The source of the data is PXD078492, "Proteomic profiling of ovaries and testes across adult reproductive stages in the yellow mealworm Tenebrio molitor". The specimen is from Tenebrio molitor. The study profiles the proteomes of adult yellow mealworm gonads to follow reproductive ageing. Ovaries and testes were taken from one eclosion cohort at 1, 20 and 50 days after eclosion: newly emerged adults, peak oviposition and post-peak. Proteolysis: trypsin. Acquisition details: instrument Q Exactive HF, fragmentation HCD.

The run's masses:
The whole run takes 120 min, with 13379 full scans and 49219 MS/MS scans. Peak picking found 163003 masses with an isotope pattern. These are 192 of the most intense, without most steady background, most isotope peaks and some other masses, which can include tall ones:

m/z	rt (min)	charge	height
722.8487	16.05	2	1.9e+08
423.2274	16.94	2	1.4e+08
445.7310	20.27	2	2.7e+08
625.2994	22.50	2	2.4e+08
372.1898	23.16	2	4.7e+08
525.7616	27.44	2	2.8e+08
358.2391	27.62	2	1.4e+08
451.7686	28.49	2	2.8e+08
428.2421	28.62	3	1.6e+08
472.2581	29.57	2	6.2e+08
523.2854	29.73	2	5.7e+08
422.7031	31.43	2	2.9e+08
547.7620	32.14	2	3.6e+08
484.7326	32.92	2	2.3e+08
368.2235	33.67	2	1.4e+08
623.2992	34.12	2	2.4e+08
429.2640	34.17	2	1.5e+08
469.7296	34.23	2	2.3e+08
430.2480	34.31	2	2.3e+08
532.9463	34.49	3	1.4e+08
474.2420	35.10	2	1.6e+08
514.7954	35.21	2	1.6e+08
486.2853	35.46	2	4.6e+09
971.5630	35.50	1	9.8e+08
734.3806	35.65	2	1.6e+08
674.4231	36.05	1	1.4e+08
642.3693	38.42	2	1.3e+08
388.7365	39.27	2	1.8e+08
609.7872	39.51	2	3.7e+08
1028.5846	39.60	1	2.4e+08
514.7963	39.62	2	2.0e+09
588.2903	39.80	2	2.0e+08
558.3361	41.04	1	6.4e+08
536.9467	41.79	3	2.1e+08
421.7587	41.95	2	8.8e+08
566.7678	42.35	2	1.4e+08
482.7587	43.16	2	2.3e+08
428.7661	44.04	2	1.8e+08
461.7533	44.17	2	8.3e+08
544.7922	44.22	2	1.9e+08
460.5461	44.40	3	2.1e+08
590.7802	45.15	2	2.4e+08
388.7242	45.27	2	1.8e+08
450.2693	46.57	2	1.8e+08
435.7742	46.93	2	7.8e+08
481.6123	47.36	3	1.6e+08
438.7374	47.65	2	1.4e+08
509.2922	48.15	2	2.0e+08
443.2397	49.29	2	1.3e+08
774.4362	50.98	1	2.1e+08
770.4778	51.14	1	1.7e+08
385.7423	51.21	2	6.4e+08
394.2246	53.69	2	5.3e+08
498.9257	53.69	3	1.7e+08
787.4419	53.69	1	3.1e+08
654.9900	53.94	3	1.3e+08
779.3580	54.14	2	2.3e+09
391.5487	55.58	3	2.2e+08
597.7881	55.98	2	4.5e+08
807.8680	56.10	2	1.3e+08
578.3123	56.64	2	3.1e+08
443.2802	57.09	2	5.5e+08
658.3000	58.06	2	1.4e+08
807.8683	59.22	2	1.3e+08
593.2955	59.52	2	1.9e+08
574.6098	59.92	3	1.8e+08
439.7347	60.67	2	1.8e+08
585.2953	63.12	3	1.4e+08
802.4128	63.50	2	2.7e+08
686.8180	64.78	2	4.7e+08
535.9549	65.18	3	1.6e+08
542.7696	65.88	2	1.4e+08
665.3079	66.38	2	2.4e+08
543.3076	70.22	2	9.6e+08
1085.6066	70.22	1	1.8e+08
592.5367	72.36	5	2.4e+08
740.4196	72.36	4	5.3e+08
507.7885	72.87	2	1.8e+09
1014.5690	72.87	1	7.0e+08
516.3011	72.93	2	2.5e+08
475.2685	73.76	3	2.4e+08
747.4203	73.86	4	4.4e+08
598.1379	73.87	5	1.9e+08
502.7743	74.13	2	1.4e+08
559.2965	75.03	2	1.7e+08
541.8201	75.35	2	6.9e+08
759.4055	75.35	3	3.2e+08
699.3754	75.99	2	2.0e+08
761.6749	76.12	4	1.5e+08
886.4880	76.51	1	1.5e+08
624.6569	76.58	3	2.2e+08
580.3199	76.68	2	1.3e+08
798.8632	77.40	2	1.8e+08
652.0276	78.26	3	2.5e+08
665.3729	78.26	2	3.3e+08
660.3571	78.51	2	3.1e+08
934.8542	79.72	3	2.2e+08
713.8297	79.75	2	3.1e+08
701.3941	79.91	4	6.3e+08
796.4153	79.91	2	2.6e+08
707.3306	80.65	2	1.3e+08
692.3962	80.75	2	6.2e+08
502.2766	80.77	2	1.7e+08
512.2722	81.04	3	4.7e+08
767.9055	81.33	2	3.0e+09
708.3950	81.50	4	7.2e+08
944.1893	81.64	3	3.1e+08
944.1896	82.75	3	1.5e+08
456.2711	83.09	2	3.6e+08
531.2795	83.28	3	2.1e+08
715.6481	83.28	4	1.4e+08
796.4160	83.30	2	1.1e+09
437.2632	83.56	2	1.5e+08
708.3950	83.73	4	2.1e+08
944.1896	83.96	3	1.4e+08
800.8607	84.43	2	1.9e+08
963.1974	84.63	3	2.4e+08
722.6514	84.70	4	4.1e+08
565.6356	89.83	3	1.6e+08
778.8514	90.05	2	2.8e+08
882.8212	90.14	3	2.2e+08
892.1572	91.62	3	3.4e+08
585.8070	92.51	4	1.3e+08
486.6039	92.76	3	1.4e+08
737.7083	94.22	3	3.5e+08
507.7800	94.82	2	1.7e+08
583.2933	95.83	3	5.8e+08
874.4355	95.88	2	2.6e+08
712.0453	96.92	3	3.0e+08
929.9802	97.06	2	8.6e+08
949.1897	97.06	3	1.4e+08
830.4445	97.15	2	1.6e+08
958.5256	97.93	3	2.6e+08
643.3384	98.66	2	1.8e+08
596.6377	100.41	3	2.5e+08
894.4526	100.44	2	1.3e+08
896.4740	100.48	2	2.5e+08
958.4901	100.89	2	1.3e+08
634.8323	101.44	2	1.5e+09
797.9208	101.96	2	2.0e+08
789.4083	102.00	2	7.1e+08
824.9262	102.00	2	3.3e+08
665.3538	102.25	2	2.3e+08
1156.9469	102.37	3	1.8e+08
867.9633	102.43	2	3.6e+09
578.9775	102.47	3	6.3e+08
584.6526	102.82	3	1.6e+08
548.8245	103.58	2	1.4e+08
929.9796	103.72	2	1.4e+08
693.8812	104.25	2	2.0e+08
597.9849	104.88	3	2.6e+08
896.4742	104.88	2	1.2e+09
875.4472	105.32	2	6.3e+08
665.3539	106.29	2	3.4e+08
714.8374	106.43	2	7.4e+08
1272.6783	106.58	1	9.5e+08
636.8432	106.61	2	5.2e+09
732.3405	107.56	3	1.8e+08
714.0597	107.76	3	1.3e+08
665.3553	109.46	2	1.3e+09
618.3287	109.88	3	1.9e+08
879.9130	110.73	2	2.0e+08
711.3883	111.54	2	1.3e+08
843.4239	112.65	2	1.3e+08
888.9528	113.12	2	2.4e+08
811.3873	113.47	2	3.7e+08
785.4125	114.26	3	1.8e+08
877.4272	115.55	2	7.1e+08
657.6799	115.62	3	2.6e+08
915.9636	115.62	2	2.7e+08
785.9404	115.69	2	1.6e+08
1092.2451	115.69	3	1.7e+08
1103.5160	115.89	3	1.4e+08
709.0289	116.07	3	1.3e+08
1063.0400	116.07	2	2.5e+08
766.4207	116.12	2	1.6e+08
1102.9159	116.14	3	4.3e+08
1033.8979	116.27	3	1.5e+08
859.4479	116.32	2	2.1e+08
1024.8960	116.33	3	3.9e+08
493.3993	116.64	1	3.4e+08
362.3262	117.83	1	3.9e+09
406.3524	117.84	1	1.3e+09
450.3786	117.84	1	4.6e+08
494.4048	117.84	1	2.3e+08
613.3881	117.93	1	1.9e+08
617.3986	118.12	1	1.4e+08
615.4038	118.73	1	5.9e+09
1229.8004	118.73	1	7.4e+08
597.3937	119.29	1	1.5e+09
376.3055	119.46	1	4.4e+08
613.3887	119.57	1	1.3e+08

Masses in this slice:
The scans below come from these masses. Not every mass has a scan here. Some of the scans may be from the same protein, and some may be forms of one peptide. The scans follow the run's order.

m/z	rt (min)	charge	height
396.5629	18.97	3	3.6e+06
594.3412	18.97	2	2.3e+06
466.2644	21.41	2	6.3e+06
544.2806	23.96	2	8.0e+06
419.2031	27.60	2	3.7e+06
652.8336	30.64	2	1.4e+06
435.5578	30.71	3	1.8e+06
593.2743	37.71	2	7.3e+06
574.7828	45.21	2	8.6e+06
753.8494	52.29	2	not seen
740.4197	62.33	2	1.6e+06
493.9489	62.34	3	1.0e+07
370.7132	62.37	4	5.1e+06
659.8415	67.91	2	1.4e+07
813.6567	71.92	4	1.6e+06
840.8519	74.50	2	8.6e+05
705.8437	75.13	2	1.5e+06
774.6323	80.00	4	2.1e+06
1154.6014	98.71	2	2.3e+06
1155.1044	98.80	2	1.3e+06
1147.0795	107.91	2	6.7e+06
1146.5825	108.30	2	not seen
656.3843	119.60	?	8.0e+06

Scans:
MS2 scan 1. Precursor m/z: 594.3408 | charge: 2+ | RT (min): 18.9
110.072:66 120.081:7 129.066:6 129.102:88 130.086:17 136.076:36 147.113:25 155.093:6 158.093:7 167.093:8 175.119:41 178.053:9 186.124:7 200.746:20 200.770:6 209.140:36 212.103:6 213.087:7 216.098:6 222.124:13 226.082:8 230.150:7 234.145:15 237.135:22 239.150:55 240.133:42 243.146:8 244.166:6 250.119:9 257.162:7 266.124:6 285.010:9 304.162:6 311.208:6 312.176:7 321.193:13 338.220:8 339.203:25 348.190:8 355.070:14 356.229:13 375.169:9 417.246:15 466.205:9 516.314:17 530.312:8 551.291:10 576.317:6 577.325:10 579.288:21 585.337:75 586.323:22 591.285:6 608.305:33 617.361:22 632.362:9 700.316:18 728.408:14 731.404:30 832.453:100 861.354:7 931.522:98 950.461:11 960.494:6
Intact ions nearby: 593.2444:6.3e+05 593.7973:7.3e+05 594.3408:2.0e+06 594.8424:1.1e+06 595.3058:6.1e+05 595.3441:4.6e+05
Interpreted peaks: 158.093: y1-NH3 | 175.119: y1 | 216.098: internal-TN | 239.150: b2-H2O | 240.133: b2-NH3 | 257.162: b2 | 304.162: y2 | 338.220: b3-H2O | 339.203: b3-NH3 | 356.229: b3 | 417.246: y3 | 516.314: y4 | 530.312: y9(2+) | 585.337: precursor-H2O(2+) | 617.361: y5 | 731.404: y6 | 832.453: y7 | 931.522: y8
Leading candidate: QKVTNTVLER (prob. 0.99)
From: PDZ domain-containing protein (GEV33_014073, A0A8J6L7F6)

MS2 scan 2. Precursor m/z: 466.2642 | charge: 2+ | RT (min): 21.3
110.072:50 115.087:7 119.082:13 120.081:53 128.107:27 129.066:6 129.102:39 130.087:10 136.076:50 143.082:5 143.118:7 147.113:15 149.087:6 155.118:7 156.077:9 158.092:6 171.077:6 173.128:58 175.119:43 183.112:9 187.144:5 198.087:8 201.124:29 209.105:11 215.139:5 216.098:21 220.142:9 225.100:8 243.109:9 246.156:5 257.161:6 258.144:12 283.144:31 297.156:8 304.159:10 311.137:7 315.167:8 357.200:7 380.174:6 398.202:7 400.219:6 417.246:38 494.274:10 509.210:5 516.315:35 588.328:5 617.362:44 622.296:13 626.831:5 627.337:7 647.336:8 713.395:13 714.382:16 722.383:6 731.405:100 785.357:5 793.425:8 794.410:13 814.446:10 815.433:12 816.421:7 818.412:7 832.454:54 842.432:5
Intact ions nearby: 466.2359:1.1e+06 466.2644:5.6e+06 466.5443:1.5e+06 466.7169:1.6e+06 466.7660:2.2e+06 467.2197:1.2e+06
Against scan 1, the neutral mass is about 256.15 Da lighter. Shared peaks include scan 1's y1, y2, y3, y4, y5, y6 and y7.
Interpreted peaks: 158.092: y1-NH3 | 173.128: a2 | 175.119: y1 | 183.112: b2-H2O | 198.087: internal-TN-H2O | 201.124: b2 | 216.098: internal-TN | 297.156: b3-H2O | 304.159: y2 | 315.167: b3 | 357.200: y6-H2O(2+) | 398.202: b4-H2O | 400.219: y3-NH3 | 417.246: y3 | 516.315: y4 | 617.362: y5 | 713.395: y6-H2O | 714.382: y6-NH3 | 731.405: y6 | 814.446: y7-H2O | 815.433: y7-NH3 | 832.454: y7
Leading candidate: VTNTVLER (prob. 0.99)
From: PDZ domain-containing protein (GEV33_014073, A0A8J6L7F6)

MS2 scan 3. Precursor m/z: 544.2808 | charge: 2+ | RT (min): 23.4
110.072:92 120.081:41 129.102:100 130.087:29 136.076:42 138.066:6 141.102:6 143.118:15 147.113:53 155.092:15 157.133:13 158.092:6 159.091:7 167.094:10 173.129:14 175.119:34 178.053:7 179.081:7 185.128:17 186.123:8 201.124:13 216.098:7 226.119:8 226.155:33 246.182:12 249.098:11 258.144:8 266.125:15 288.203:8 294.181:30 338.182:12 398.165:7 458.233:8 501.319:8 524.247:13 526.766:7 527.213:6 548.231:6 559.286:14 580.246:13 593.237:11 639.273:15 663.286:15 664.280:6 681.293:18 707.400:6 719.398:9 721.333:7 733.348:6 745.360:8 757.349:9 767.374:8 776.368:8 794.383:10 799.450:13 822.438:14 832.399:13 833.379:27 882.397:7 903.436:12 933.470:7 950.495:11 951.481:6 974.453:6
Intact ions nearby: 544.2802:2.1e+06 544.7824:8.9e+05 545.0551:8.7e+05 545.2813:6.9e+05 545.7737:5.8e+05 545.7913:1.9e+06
Interpreted peaks: 110.072: imm. H | 120.081: imm. F | 129.102: y1-H2O | 130.087: y1-NH3 | 147.113: y1 | 249.098: b2-NH3 | 266.125: b2 | 294.181: y2 | 580.246: b5 | 663.286: b6-H2O | 664.280: b6-NH3 | 681.293: b6 | 707.400: y6 | 776.368: b7-H2O | 794.383: b7 | 822.438: y7 | 933.470: y8-NH3 | 950.495: y8
Leading candidate: HQDAQTLFK (prob. 0.99)
From: PDZ domain-containing protein (GEV33_014073, A0A8J6L7F6)

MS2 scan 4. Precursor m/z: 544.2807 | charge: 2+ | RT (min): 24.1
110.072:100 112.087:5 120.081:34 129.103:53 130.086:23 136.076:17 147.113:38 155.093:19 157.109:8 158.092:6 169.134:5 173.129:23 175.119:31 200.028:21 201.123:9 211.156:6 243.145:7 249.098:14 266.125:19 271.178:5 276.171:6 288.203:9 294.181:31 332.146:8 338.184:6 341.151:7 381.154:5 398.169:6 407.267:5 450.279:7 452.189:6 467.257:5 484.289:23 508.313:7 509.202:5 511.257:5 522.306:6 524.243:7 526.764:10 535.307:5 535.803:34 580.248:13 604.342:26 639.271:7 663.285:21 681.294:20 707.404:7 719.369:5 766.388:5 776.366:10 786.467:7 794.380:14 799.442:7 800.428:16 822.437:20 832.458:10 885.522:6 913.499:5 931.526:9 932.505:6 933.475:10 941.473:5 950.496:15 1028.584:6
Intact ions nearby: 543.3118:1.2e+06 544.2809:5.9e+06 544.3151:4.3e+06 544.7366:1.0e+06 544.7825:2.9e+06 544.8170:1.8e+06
Same precursor as scan 3. Shared peaks include that scan's b5, b6, b7, y1, y2, y6, y7 and y8.
Interpreted peaks: 110.072: imm. H | 120.081: imm. F | 129.103: y1-H2O | 130.086: y1-NH3 | 147.113: y1 | 249.098: b2-NH3 | 266.125: b2 | 276.171: y2-H2O | 294.181: y2 | 332.146: b6-H2O(2+) | 341.151: b6(2+) | 381.154: b3 | 407.267: y3 | 452.189: b4 | 508.313: y4 | 580.248: b5 | 663.285: b6-H2O | 681.294: b6 | 707.404: y6 | 766.388: a7 | 776.366: b7-H2O | 794.380: b7 | 822.437: y7 | 933.475: y8-NH3 | 950.496: y8
Leading candidate: HQDAQTLFK (prob. 0.99)
From: PDZ domain-containing protein (GEV33_014073, A0A8J6L7F6)
Probable second peptide in the scan: RVIDTTNIR (2+), giving 175.119: y1 | 288.203: y2 | 484.289: b4 | 604.342: y5 | 719.369: y6 | 800.428: b7 | 832.458: y7 | 931.526: y8

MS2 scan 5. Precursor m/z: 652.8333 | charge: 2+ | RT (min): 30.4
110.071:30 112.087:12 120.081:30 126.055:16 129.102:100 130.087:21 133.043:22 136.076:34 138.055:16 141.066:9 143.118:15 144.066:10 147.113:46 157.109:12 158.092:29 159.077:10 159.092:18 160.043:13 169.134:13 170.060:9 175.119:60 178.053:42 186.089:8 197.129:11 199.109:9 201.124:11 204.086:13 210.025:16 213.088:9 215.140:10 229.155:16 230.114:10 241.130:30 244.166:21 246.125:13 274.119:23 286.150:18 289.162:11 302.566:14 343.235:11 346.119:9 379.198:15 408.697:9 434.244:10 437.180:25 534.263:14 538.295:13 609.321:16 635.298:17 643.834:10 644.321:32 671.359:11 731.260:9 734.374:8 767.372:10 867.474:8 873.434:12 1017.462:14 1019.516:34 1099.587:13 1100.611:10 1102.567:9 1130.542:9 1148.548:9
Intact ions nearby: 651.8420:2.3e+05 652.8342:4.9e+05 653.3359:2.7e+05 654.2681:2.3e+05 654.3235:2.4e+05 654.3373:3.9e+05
Interpreted peaks: 112.087: imm. R-NH3 | 136.076: imm. Y | 157.109: y1-H2O | 158.092: y1-NH3 | 175.119: y1 | 286.150: b2 | 434.244: y3-NH3 | 538.295: y4 | 643.834: precursor-H2O(2+) | 644.321: precursor-NH3(2+) | 767.372: b7 | 1017.462: b9 | 1019.516: y9 | 1130.542: b10 | 1148.548: y10
Leading candidate: REPGPTESYLR (prob. 0.99)
From: PDZ domain-containing protein (GEV33_014073, A0A8J6L7F6)

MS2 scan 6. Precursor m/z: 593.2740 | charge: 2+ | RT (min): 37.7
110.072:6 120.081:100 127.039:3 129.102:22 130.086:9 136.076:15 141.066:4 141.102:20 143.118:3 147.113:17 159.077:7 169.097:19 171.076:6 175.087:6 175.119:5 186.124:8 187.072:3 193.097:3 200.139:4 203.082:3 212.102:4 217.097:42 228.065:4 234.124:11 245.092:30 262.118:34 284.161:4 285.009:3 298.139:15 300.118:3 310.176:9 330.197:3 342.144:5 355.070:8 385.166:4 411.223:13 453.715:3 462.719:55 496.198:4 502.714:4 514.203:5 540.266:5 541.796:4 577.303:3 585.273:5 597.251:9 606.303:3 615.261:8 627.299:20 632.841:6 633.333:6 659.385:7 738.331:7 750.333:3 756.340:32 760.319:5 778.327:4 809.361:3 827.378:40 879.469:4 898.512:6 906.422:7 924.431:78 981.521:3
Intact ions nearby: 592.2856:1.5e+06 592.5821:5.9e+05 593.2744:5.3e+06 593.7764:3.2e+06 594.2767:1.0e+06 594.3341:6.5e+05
Interpreted peaks: 120.081: imm. F | 129.102: y1-H2O | 130.086: y1-NH3 | 136.076: imm. Y | 141.102: internal-PA-CO | 147.113: y1 | 169.097: internal-PA | 212.102: internal-NP | 234.124: a2 | 245.092: b2-NH3 | 262.118: b2 | 298.139: internal-PAE | 310.176: y2 | 342.144: b3-NH3 | 411.223: y3 | 453.715: y8-H2O(2+) | 462.719: y8(2+) | 540.266: y4 | 615.261: internal-PAESET | 627.299: y5 | 738.331: y6-H2O | 756.340: y6 | 809.361: y7-H2O | 827.378: y7 | 906.422: y8-H2O | 924.431: y8
Leading candidate: FNPAESETYK (prob. 0.99)
From: PDZ domain-containing protein (GEV33_014073, A0A8J6L7F6)

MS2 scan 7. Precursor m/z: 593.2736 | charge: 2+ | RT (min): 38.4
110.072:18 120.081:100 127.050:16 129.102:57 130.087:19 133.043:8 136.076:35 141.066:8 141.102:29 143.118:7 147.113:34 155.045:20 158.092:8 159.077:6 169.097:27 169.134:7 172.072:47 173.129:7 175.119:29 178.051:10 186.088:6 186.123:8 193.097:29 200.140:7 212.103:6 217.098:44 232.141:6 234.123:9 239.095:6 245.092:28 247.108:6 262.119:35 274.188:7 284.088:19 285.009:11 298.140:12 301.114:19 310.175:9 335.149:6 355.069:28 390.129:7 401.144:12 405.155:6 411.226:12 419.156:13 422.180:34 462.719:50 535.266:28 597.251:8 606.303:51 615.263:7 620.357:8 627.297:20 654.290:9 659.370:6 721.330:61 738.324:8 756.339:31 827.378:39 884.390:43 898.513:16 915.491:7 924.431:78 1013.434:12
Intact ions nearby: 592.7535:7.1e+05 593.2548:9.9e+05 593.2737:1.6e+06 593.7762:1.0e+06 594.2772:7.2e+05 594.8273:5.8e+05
The same precursor as scan 6. The peaks in common include that scan's y1, y2, y3, y5, y6, y7, y8 and y8(2+).
Interpreted peaks: 120.081: imm. F | 129.102: y1-H2O | 130.087: y1-NH3 | 136.076: imm. Y | 147.113: y1 | 234.123: a2 | 245.092: b2-NH3 | 262.119: b2 | 298.140: internal-PAE | 310.175: y2 | 411.226: y3 | 462.719: y8(2+) | 615.263: internal-PAESET | 627.297: y5 | 738.324: y6-H2O | 756.339: y6 | 827.378: y7 | 924.431: y8
Leading candidate: FNPAESETYK (prob. 0.99)
From: PDZ domain-containing protein (GEV33_014073, A0A8J6L7F6)
Probable second peptide in the scan: GNEYDALSC(cam)R (2+), giving 172.072: b2 | 175.119: y1 | 301.114: b3 | 335.149: y2 | 422.180: y3 | 535.266: y4 | 606.303: y5 | 721.330: y6 | 884.390: y7 | 1013.434: y8

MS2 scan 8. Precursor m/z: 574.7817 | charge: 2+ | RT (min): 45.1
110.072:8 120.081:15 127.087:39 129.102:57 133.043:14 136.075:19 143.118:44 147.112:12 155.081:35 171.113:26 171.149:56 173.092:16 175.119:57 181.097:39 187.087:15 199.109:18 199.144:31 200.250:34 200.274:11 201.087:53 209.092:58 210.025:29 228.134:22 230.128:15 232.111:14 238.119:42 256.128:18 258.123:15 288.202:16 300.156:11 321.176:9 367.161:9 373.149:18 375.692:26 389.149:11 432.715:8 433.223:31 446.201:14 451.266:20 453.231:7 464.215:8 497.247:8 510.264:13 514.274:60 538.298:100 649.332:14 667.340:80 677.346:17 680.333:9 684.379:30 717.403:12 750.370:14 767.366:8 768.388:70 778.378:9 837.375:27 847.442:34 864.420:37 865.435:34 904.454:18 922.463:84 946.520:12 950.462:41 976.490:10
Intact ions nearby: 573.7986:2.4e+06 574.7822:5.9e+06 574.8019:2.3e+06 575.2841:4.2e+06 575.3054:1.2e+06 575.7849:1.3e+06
Interpreted peaks: 127.087: internal-PG-CO | 136.075: imm. Y | 155.081: internal-PG | 175.119: y1 | 199.109: a2 | 209.092: b2-H2O | 256.128: a3 | 288.202: y2 | 375.692: y6-H2O(2+) | 433.223: y7(2+) | 451.266: y3 | 464.215: b5-H2O | 510.264: y9(2+) | 538.298: y4 | 649.332: y5-H2O | 667.340: y5 | 768.388: y6 | 865.435: y7 | 904.454: y8-H2O | 922.463: y8
Leading candidate: EPGPTESYLR (prob. 0.99)
From: PDZ domain-containing protein (GEV33_014073, A0A8J6L7F6)
Probable second peptide in the scan: VVLC(cam)DLQSSK (2+), giving 147.112: y1 | 199.144: b2 | 321.176: y3 | 677.346: y6 | 837.375: y7 | 950.462: y8

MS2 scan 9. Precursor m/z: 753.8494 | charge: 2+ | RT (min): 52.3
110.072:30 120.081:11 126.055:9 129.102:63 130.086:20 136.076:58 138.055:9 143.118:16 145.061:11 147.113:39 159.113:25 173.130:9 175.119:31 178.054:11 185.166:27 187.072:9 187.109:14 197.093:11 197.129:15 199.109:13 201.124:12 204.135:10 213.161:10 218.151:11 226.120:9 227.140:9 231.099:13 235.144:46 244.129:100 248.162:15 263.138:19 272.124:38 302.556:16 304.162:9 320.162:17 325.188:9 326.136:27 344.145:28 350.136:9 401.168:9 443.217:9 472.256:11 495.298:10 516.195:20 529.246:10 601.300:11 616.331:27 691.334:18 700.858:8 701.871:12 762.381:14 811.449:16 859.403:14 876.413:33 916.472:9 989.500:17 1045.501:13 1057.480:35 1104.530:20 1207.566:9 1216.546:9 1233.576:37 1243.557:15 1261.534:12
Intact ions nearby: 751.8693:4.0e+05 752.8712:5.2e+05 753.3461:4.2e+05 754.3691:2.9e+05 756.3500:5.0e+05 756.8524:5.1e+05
Interpreted peaks: 129.102: y1-H2O | 130.086: y1-NH3 | 136.076: imm. Y | 147.113: y1 | 201.124: y2-NH3 | 218.151: y2 | 235.144: a2 | 263.138: b2 | 320.162: b3 | 350.136: internal-YGE | 529.246: y9(2+) | 601.300: y5 | 1057.480: y9 | 1243.557: y11
Leading candidate: VYGEPTEEGYYAK as its M+1 isotope (prob. 0.90)
From: phosphoacetylglucosamine mutase (GEV33_005159, A0A8J6HNS6)

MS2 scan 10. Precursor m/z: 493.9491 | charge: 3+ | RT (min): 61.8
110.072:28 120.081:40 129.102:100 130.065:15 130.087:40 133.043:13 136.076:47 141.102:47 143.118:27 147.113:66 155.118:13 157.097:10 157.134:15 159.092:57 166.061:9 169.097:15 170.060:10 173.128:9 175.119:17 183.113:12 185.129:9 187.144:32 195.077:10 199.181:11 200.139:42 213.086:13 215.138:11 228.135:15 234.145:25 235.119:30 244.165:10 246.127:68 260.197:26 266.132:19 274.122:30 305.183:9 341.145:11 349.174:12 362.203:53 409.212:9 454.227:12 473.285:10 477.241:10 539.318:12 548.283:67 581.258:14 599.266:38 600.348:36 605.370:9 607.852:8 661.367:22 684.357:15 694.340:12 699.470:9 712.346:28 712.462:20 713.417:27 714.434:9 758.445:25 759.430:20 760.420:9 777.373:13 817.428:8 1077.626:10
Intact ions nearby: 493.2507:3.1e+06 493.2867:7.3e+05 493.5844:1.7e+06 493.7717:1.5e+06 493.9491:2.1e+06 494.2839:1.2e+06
Interpreted peaks: 110.072: imm. H | 129.102: y1-H2O | 130.087: y1-NH3 | 141.102: a2 | 147.113: y1 | 169.097: b2 | 187.144: y3(2+) | 260.197: y2 | 539.318: y9(2+) | 607.852: y10(2+) | 712.462: y6 | 1077.626: y9
Leading candidate: APPHHLDPELLIK (prob. 0.99)
From: PDZ domain-containing protein (GEV33_014073, A0A8J6L7F6)

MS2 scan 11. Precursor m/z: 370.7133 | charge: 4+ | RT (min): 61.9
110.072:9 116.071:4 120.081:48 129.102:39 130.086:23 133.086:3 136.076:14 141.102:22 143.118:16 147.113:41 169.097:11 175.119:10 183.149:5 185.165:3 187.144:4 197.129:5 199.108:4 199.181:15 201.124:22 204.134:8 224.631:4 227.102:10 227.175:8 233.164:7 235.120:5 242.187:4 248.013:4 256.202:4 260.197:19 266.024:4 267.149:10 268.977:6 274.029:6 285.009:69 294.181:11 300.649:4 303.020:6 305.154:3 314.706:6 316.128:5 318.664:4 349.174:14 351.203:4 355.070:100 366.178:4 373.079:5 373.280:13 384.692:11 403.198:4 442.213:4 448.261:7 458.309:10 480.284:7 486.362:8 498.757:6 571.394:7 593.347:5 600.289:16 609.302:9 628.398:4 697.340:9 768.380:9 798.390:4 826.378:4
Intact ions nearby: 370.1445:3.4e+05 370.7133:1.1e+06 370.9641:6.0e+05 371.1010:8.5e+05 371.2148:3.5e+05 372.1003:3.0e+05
The same neutral mass as scan 10, at another charge and at about the same time. Recurring here: scan 10's b2, y1, y2 and y3(2+).
Interpreted peaks: 110.072: imm. H | 129.102: y1-H2O | 130.086: y1-NH3 | 141.102: a2 | 147.113: y1 | 169.097: b2 | 187.144: y3(2+) | 242.187: y2-H2O | 260.197: y2 | 366.178: internal-HLD | 373.280: y3 | 384.692: b7(2+) | 486.362: y4 | 600.289: internal-PHHLD | 697.340: internal-PPHHLD | 768.380: b7
Leading candidate: APPHHLDPELLIK (prob. 0.99)
From: PDZ domain-containing protein (GEV33_014073, A0A8J6L7F6)

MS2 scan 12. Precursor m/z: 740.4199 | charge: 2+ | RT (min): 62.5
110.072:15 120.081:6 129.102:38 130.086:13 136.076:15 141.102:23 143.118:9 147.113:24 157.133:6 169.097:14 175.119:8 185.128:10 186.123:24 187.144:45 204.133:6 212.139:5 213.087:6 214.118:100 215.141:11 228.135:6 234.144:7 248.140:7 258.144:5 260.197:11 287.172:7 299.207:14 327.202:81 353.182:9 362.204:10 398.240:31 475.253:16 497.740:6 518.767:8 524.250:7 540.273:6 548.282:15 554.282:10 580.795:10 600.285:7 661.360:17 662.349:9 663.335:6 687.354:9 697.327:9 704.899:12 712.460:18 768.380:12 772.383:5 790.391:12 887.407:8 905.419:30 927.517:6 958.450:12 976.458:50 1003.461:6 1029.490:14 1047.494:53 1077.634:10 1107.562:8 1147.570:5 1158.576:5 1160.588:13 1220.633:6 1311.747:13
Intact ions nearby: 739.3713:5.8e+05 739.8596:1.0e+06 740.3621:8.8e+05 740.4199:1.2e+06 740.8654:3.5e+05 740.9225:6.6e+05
Same neutral mass as scan 10, at another charge. Recurring here: scan 10's b2, y1, y2, y6 and y9.
Interpreted peaks: 110.072: imm. H | 129.102: y1-H2O | 130.086: y1-NH3 | 141.102: a2 | 147.113: y1 | 169.097: b2 | 248.140: b3-H2O | 260.197: y2 | 497.740: b9(2+) | 540.273: b5 | 554.282: b10(2+) | 600.285: internal-PHHLD | 704.899: y12(2+) | 712.460: y6 | 768.380: b7 | 976.458: b9-H2O | 1077.634: y9 | 1107.562: b10 | 1220.633: b11 | 1311.747: y11
Leading candidate: APPHHLDPELLIK (prob. 0.99)
From: PDZ domain-containing protein (GEV33_014073, A0A8J6L7F6)

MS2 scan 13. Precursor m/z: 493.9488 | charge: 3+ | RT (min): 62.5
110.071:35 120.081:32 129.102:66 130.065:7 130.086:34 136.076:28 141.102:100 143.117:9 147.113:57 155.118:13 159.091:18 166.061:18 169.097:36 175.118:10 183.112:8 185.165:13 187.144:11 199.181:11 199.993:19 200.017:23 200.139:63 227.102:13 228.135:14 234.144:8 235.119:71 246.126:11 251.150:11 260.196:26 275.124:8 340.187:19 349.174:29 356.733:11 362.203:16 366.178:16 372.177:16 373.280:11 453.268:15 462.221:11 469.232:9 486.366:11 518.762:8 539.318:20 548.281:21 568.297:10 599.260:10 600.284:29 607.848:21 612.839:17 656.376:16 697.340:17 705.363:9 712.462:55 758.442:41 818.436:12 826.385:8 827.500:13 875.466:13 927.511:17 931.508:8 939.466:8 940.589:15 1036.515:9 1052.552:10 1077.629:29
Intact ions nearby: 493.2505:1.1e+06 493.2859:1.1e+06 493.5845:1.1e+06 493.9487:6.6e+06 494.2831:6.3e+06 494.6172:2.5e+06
The same neutral mass as scan 11, at another charge. Shared peaks include scan 11's b2, y1, y2, y3, y3(2+) and y4.
Interpreted peaks: 110.071: imm. H | 129.102: y1-H2O | 130.086: y1-NH3 | 141.102: a2 | 147.113: y1 | 169.097: b2 | 187.144: y3(2+) | 260.196: y2 | 340.187: internal-PEL | 356.733: y6(2+) | 366.178: internal-HLD | 372.177: internal-PHH | 373.280: y3 | 453.268: internal-PELL | 469.232: internal-PPHH | 486.366: y4 | 539.318: y9(2+) | 600.284: internal-PHHLD | 607.848: y10(2+) | 656.376: y11(2+) | 697.340: internal-PPHHLD | 712.462: y6 | 1077.629: y9
Leading candidate: APPHHLDPELLIK (prob. 0.99)
From: PDZ domain-containing protein (GEV33_014073, A0A8J6L7F6)

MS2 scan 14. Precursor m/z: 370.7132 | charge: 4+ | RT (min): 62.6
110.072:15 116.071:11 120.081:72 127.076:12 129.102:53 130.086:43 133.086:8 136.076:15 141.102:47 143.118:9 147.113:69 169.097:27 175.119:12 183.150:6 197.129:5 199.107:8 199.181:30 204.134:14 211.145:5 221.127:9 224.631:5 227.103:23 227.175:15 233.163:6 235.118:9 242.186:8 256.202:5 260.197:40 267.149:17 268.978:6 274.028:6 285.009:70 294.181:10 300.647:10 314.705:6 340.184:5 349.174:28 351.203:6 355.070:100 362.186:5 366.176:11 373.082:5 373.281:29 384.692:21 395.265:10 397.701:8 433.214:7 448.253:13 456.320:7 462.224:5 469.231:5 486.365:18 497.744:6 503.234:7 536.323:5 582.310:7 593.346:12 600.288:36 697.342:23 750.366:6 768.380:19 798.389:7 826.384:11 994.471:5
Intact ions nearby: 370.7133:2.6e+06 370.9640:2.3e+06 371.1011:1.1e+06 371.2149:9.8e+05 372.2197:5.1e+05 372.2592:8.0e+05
Same precursor as scan 11. The peaks in common include scan 11's b2, b7, b7(2+), y1, y2, y3 and y4.
Interpreted peaks: 110.072: imm. H | 129.102: y1-H2O | 130.086: y1-NH3 | 141.102: a2 | 147.113: y1 | 169.097: b2 | 242.186: y2-H2O | 260.197: y2 | 340.184: internal-PEL | 366.176: internal-HLD | 373.281: y3 | 384.692: b7(2+) | 469.231: internal-PPHH | 486.365: y4 | 497.744: b9(2+) | 503.234: internal-HHLD | 582.310: internal-PPHHL | 600.288: internal-PHHLD | 697.342: internal-PPHHLD | 750.366: b7-H2O | 768.380: b7 | 994.471: b9
Leading candidate: APPHHLDPELLIK (prob. 0.99)
From: PDZ domain-containing protein (GEV33_014073, A0A8J6L7F6)

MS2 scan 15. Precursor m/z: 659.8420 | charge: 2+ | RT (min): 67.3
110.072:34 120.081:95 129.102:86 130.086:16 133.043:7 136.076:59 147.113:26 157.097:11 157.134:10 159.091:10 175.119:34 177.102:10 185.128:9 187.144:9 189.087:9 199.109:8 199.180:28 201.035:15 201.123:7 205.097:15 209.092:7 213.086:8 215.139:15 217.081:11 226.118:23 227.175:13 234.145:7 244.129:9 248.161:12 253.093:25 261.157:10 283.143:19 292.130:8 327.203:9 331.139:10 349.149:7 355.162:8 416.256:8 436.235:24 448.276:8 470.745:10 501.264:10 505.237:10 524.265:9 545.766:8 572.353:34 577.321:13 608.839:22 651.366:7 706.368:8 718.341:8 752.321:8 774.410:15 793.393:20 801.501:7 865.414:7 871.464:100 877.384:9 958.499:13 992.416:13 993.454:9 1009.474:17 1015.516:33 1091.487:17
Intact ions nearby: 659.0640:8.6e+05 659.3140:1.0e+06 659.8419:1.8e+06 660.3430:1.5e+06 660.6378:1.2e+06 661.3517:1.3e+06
Interpreted peaks: 120.081: imm. F | 129.102: a2 | 157.097: b2 | 175.119: y1 | 177.102: internal-GF-CO | 205.097: internal-GF | 292.130: internal-FGS | 349.149: internal-GFGS | 436.235: y8(2+) | 470.745: y9-H2O(2+) | 572.353: y5 | 774.410: y7 | 871.464: y8 | 958.499: y9 | 1015.516: y10
Leading candidate: VGFGSPSDGVLQR (prob. 0.99)
From: PDZ domain-containing protein (GEV33_014073, A0A8J6L7F6)

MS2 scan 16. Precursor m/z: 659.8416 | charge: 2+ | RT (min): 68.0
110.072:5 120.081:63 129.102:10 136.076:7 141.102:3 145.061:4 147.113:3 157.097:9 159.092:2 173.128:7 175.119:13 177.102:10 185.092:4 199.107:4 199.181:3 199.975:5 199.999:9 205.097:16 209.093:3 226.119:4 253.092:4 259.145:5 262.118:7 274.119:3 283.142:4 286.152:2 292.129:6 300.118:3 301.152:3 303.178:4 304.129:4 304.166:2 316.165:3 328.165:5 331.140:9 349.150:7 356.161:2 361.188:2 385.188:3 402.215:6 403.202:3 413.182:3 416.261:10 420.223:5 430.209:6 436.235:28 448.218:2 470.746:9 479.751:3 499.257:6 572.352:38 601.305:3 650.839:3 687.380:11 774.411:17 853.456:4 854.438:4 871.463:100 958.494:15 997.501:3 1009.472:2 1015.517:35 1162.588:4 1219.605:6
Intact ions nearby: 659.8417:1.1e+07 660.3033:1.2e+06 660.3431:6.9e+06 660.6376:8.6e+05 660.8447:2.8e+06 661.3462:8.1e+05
The same precursor as scan 15. Recurring here: scan 15's b2, y1, y5, y7, y8, y8(2+), y9 and y10.
Interpreted peaks: 120.081: imm. F | 129.102: a2 | 145.061: internal-GS | 157.097: b2 | 175.119: y1 | 177.102: internal-GF-CO | 185.092: internal-SP | 205.097: internal-GF | 262.118: internal-GFG | 274.119: internal-FGS-H2O | 286.152: b3-H2O | 292.129: internal-FGS | 300.118: internal-PSD | 303.178: y2 | 304.166: b3 | 349.150: internal-GFGS | 361.188: b4 | 416.261: y3 | 420.223: a5 | 430.209: b5-H2O | 436.235: y8(2+) | 448.218: b5 | 470.746: y9-H2O(2+) | 479.751: y9(2+) | 499.257: y10-H2O(2+) | 572.352: y5 | 601.305: y12-H2O(2+) | 650.839: precursor-H2O(2+) | 687.380: y6 | 774.411: y7 | 853.456: y8-H2O | 854.438: y8-NH3 | 871.463: y8 | 958.494: y9 | 997.501: y10-H2O | 1015.517: y10 | 1162.588: y11 | 1219.605: y12
Leading candidate: VGFGSPSDGVLQR (prob. 0.99)
From: PDZ domain-containing protein (GEV33_014073, A0A8J6L7F6)

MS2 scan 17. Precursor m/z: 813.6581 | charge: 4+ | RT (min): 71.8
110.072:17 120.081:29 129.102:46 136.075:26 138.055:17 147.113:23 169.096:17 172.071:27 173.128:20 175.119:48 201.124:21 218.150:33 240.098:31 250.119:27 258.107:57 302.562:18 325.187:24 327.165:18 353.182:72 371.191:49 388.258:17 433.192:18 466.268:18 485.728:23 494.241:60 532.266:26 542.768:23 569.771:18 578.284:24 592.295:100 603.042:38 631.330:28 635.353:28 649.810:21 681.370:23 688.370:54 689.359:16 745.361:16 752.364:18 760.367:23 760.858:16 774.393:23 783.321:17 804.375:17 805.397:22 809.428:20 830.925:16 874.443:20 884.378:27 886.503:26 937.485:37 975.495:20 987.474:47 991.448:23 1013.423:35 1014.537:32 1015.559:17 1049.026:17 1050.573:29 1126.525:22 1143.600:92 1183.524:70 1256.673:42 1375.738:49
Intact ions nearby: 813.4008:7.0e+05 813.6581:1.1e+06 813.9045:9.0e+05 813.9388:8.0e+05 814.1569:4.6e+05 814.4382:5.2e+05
Interpreted peaks: 110.072: imm. H | 120.081: imm. F | 175.119: y1 | 433.192: b4 | 485.728: b9-NH3(2+) | 494.241: b9(2+) | 532.266: b5 | 542.768: b10(2+) | 569.771: b11-NH3(2+) | 578.284: b11(2+) | 631.330: b6 | 681.370: y6 | 688.370: y12(2+) | 745.361: b7 | 752.364: b14(2+) | 774.393: y14(2+) | 809.428: y7 | 830.925: y15(2+) | 874.443: y16(2+) | 937.485: y8 | 987.474: b9 | 1050.573: y9 | 1375.738: y12
Leading candidate: SAHHVVNQNPAFSNSIGDPEVIQQSGSFKR as its M+1 isotope (prob. 0.95)
From: PDZ domain-containing protein (GEV33_014073, A0A8J6L7F6)

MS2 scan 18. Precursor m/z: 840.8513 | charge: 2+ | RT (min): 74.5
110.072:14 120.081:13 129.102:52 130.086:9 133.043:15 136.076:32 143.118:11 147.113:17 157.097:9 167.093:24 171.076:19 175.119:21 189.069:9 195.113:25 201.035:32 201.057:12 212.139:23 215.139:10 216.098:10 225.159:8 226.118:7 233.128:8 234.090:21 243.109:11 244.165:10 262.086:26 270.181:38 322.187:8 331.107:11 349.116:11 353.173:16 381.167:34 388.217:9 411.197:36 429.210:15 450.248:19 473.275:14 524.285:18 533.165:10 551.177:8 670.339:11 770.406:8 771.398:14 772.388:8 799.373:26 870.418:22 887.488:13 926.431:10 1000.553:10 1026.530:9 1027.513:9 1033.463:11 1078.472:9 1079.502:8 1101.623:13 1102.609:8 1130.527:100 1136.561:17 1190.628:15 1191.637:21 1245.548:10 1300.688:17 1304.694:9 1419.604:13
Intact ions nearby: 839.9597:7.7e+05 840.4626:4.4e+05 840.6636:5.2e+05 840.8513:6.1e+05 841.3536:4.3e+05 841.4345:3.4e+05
Interpreted peaks: 120.081: imm. F | 133.043: a1 | 136.076: imm. Y | 175.119: y1 | 234.090: a2 | 262.086: b2 | 322.187: y2 | 331.107: b3-H2O | 349.116: b3 | 450.248: y4 | 533.165: b5-H2O | 551.177: b5 | 799.373: y7 | 870.418: y8 | 1033.463: y9 | 1130.527: y10 | 1245.548: y11 | 1419.604: y13
Leading candidate: C(cam)TSSDPYAGYEGAFR (prob. 0.99)
From: phosphoacetylglucosamine mutase (GEV33_005159, A0A8J6HNS6)

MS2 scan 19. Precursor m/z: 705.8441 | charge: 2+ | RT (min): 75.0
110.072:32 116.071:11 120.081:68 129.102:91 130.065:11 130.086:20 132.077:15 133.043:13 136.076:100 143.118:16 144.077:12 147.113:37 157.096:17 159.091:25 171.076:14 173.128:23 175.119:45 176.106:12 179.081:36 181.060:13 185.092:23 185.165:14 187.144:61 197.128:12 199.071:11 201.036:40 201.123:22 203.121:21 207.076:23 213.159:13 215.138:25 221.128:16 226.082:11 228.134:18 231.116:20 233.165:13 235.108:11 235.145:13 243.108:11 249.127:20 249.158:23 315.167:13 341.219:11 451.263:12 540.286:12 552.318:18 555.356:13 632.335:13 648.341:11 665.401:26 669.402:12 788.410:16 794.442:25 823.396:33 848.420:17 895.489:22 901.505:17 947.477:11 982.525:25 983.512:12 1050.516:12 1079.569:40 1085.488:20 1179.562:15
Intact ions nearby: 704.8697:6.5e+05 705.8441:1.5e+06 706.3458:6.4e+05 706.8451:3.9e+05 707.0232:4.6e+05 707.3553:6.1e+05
Interpreted peaks: 136.076: imm. Y | 175.119: y1 | 199.071: b2-H2O | 451.263: y3 | 540.286: y9(2+) | 552.318: y4 | 665.401: y5 | 794.442: y6 | 895.489: y7 | 982.525: y8 | 1079.569: y9
Leading candidate: ESDPSTELTYLR (prob. 0.99)
From: phosphoacetylglucosamine mutase (GEV33_005159, A0A8J6HNS6)

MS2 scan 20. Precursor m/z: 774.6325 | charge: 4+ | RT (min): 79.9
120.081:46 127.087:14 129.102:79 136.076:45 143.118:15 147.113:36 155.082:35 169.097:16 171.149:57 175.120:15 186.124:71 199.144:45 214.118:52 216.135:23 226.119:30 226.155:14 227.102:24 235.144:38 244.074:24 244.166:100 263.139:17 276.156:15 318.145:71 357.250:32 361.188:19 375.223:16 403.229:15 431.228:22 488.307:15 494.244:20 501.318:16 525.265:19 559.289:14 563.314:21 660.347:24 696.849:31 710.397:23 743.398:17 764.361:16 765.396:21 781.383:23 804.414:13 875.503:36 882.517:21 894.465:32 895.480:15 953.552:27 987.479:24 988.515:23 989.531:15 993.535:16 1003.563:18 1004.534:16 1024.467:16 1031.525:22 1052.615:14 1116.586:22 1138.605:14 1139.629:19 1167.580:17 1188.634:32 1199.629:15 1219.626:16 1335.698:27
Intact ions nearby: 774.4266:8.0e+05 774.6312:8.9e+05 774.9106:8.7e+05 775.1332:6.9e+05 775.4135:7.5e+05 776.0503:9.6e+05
Interpreted peaks: 120.081: imm. F | 129.102: y1-H2O | 147.113: y1 | 263.139: y5(2+) | 494.244: b9(2+) | 525.265: y5 | 764.361: y7-NH3 | 781.383: y7 | 894.465: y8 | 987.479: b9 | 993.535: y9 | 1219.626: y11
Leading candidate: SAHHVVNQNPAFSNSIGDPEVIQQSGSFK as its M+1 isotope (prob. 0.90)
From: PDZ domain-containing protein (GEV33_014073, A0A8J6L7F6)

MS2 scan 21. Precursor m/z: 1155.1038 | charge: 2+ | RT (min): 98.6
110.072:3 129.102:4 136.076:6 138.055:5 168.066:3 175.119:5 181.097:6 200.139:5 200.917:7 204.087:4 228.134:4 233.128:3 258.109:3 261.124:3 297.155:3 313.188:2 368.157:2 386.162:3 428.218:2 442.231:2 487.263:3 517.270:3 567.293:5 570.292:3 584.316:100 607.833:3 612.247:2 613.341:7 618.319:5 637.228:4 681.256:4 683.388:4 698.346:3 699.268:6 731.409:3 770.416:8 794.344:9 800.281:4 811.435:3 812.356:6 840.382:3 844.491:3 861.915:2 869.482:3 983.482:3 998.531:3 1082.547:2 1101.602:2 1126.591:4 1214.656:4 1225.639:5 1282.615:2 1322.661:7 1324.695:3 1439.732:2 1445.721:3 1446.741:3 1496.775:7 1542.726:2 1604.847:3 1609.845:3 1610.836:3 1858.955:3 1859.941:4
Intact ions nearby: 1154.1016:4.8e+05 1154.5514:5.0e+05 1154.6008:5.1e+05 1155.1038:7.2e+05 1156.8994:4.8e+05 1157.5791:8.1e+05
Interpreted peaks: 175.119: y1 | 200.139: internal-VQ-CO | 228.134: internal-VQ | 258.109: internal-QE | 313.188: b3 | 442.231: b4 | 487.263: y4 | 567.293: y5-NH3 | 570.292: b5 | 584.316: y5 | 613.341: y11(2+) | 683.388: y6 | 698.346: b6 | 770.416: y7 | 811.435: b7 | 869.482: y8 | 983.482: b9 | 998.531: y9 | 1082.547: b10 | 1126.591: y10 | 1225.639: y11 | 1439.732: y13 | 1496.775: y14 | 1609.845: y15 | 1610.836: y15 M+1
Leading candidate: AIQEQQLGDVVQEVSVPPQSR as its M+2 isotope (prob. 0.99)
From: PDZ domain-containing protein (GEV33_014073, A0A8J6L7F6)

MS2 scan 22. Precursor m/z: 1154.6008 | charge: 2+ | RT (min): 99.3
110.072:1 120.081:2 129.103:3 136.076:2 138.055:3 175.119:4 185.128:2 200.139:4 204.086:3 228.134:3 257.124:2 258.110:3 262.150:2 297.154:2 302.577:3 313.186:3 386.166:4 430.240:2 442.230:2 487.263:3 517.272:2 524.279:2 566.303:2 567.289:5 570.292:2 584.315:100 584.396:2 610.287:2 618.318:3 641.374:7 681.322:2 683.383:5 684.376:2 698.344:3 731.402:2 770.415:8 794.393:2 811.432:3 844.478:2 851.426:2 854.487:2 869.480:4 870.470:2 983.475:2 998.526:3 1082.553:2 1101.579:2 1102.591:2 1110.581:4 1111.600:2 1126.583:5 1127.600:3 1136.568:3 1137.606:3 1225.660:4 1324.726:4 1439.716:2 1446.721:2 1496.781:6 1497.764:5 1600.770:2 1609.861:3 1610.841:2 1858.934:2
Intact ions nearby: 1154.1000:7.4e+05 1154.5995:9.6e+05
Interpreted peaks: 175.119: y1 | 185.128: b2 | 200.139: internal-VQ-CO | 228.134: internal-VQ | 257.124: internal-QQ | 258.110: internal-QE | 262.150: y2 | 313.186: b3 | 386.166: internal-QEQ | 442.230: b4 | 487.263: y4 | 566.303: y5-H2O | 567.289: y5-NH3 | 570.292: b5 | 584.315: y5 | 681.322: b6-NH3 | 683.383: y6 | 698.344: b6 | 770.415: y7 | 794.393: b7-NH3 | 811.432: b7 | 851.426: b8-NH3 | 869.480: y8 | 983.475: b9 | 998.526: y9 | 1082.553: b10 | 1126.583: y10 | 1225.660: y11 | 1324.726: y12 | 1496.781: y14 | 1609.861: y15
Leading candidate: AIQEQQLGDVVQEVSVPPQSR as its M+1 isotope (prob. 0.99)
From: PDZ domain-containing protein (GEV33_014073, A0A8J6L7F6)

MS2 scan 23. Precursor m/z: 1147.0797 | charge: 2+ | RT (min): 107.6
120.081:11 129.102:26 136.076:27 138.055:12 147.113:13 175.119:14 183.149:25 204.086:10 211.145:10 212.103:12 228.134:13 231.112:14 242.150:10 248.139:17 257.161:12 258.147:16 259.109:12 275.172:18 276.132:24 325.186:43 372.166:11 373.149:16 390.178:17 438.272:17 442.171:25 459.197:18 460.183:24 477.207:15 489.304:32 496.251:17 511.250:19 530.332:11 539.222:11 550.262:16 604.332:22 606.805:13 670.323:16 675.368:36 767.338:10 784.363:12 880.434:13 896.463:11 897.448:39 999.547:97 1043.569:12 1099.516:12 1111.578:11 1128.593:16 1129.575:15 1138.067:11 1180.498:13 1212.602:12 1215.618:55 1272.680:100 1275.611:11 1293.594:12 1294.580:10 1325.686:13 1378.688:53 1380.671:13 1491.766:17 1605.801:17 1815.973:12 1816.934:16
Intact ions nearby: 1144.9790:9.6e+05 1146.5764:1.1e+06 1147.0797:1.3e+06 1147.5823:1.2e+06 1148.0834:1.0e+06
Interpreted peaks: 120.081: imm. F | 129.102: y1-H2O | 136.076: imm. Y | 147.113: y1 | 183.149: internal-PI-CO | 211.145: internal-PI | 212.103: internal-PN | 228.134: internal-IN | 242.150: internal-IQ | 248.139: a2 | 257.161: y2-H2O | 258.147: y2-NH3 | 259.109: b2-NH3 | 275.172: y2 | 276.132: b2 | 325.186: internal-PIN | 372.166: b3-H2O | 373.149: b3-NH3 | 390.178: b3 | 438.272: internal-PINL | 459.197: b4-H2O | 460.183: b4-NH3 | 477.207: b4 | 489.304: y4 | 511.250: internal-PNIAD | 604.332: y5 | 670.323: b6-NH3 | 675.368: y6 | 784.363: b7-NH3 | 896.463: b8-H2O | 897.448: b8-NH3 | 999.547: y9 | 1111.578: y10-NH3 | 1128.593: y10 | 1138.067: precursor-NH3(2+) | 1215.618: y11 | 1275.611: b11-H2O | 1293.594: b11 | 1378.688: y12 | 1491.766: y13 | 1605.801: y14 | 1815.973: y16
Leading candidate: QFNSPINLYSEPNIADTIQK as its M+1 isotope (prob. 0.99)
From: PDZ domain-containing protein (GEV33_014073, A0A8J6L7F6)

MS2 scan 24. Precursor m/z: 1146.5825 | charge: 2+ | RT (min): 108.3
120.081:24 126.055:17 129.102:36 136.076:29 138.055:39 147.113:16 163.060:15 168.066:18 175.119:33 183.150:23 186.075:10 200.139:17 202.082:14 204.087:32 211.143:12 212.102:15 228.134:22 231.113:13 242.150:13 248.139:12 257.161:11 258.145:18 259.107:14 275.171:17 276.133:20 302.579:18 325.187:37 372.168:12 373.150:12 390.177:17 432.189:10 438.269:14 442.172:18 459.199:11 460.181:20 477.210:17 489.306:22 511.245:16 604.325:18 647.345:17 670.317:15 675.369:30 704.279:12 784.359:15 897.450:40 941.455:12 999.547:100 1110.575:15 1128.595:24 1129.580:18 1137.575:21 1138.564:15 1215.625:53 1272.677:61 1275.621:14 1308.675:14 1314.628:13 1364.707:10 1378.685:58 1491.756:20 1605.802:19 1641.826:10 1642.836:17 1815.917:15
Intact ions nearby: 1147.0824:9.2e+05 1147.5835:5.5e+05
Interpreted peaks: 120.081: imm. F | 129.102: y1-H2O | 136.076: imm. Y | 147.113: y1 | 183.150: internal-PI-CO | 200.139: internal-IN-CO | 202.082: internal-NS | 211.143: internal-PI | 212.102: internal-PN | 228.134: internal-IN | 242.150: internal-IQ | 248.139: a2 | 257.161: y2-H2O | 258.145: y2-NH3 | 259.107: b2-NH3 | 275.171: y2 | 276.133: b2 | 325.187: internal-PIN | 372.168: b3-H2O | 373.150: b3-NH3 | 390.177: b3 | 438.269: internal-PINL | 459.199: b4-H2O | 460.181: b4-NH3 | 477.210: b4 | 489.306: y4 | 604.325: y5 | 670.317: b6-NH3 | 675.369: y6 | 784.359: b7-NH3 | 897.450: b8-NH3 | 999.547: y9 | 1110.575: y10-H2O | 1128.595: y10 | 1137.575: precursor-H2O(2+) | 1215.625: y11 | 1275.621: b11-H2O | 1378.685: y12 | 1491.756: y13 | 1605.802: y14 | 1815.917: y16
Leading candidate: QFNSPINLYSEPNIADTIQK (prob. 0.99)
From: PDZ domain-containing protein (GEV33_014073, A0A8J6L7F6)

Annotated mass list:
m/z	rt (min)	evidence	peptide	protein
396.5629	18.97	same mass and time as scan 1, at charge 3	QKVTNTVLER	PDZ domain-containing protein (A0A8J6L7F6)
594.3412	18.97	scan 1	QKVTNTVLER	PDZ domain-containing protein (A0A8J6L7F6)
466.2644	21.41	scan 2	VTNTVLER	PDZ domain-containing protein (A0A8J6L7F6)
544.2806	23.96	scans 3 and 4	HQDAQTLFK	PDZ domain-containing protein (A0A8J6L7F6)
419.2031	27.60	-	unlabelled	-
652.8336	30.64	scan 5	REPGPTESYLR	PDZ domain-containing protein (A0A8J6L7F6)
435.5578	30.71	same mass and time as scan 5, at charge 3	REPGPTESYLR	PDZ domain-containing protein (A0A8J6L7F6)
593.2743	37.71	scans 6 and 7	FNPAESETYK	PDZ domain-containing protein (A0A8J6L7F6)
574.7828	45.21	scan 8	EPGPTESYLR	PDZ domain-containing protein (A0A8J6L7F6)
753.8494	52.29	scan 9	VYGEPTEEGYYAK as its M+1 isotope	phosphoacetylglucosamine mutase (A0A8J6HNS6)
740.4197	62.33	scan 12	APPHHLDPELLIK	PDZ domain-containing protein (A0A8J6L7F6)
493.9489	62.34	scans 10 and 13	APPHHLDPELLIK	PDZ domain-containing protein (A0A8J6L7F6)
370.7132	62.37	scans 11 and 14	APPHHLDPELLIK	PDZ domain-containing protein (A0A8J6L7F6)
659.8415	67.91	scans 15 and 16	VGFGSPSDGVLQR	PDZ domain-containing protein (A0A8J6L7F6)
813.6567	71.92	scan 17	SAHHVVNQNPAFSNSIGDPEVIQQSGSFKR as its M+1 isotope	PDZ domain-containing protein (A0A8J6L7F6)
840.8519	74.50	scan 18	C(cam)TSSDPYAGYEGAFR	phosphoacetylglucosamine mutase (A0A8J6HNS6)
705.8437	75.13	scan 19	ESDPSTELTYLR	phosphoacetylglucosamine mutase (A0A8J6HNS6)
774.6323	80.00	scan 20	SAHHVVNQNPAFSNSIGDPEVIQQSGSFK as its M+1 isotope	PDZ domain-containing protein (A0A8J6L7F6)
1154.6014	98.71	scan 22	AIQEQQLGDVVQEVSVPPQSR as its M+1 isotope	PDZ domain-containing protein (A0A8J6L7F6)
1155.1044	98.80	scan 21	AIQEQQLGDVVQEVSVPPQSR as its M+2 isotope	PDZ domain-containing protein (A0A8J6L7F6)
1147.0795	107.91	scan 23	QFNSPINLYSEPNIADTIQK as its M+1 isotope	PDZ domain-containing protein (A0A8J6L7F6)
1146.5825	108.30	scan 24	QFNSPINLYSEPNIADTIQK	PDZ domain-containing protein (A0A8J6L7F6)
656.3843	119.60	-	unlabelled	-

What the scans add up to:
- Scans 1, 2, 3, 4, 5, 6, 7, 8, 10, 11, 12, 13, 14, 15, 16, 17, 20, 21, 22, 23 and 24: 12 peptides of PDZ domain-containing protein (GEV33_014073, A0A8J6L7F6). These scans cover residues 153-165, 182-190, 478-488, 497-519, 533-552, 565-595 and 608-637 of its 648 residues.
- Scans 9, 18 and 19: 3 peptides of phosphoacetylglucosamine mutase (GEV33_005159, A0A8J6HNS6). These scans cover residues 105-119, 527-538 and 980-992 of its 1068 residues.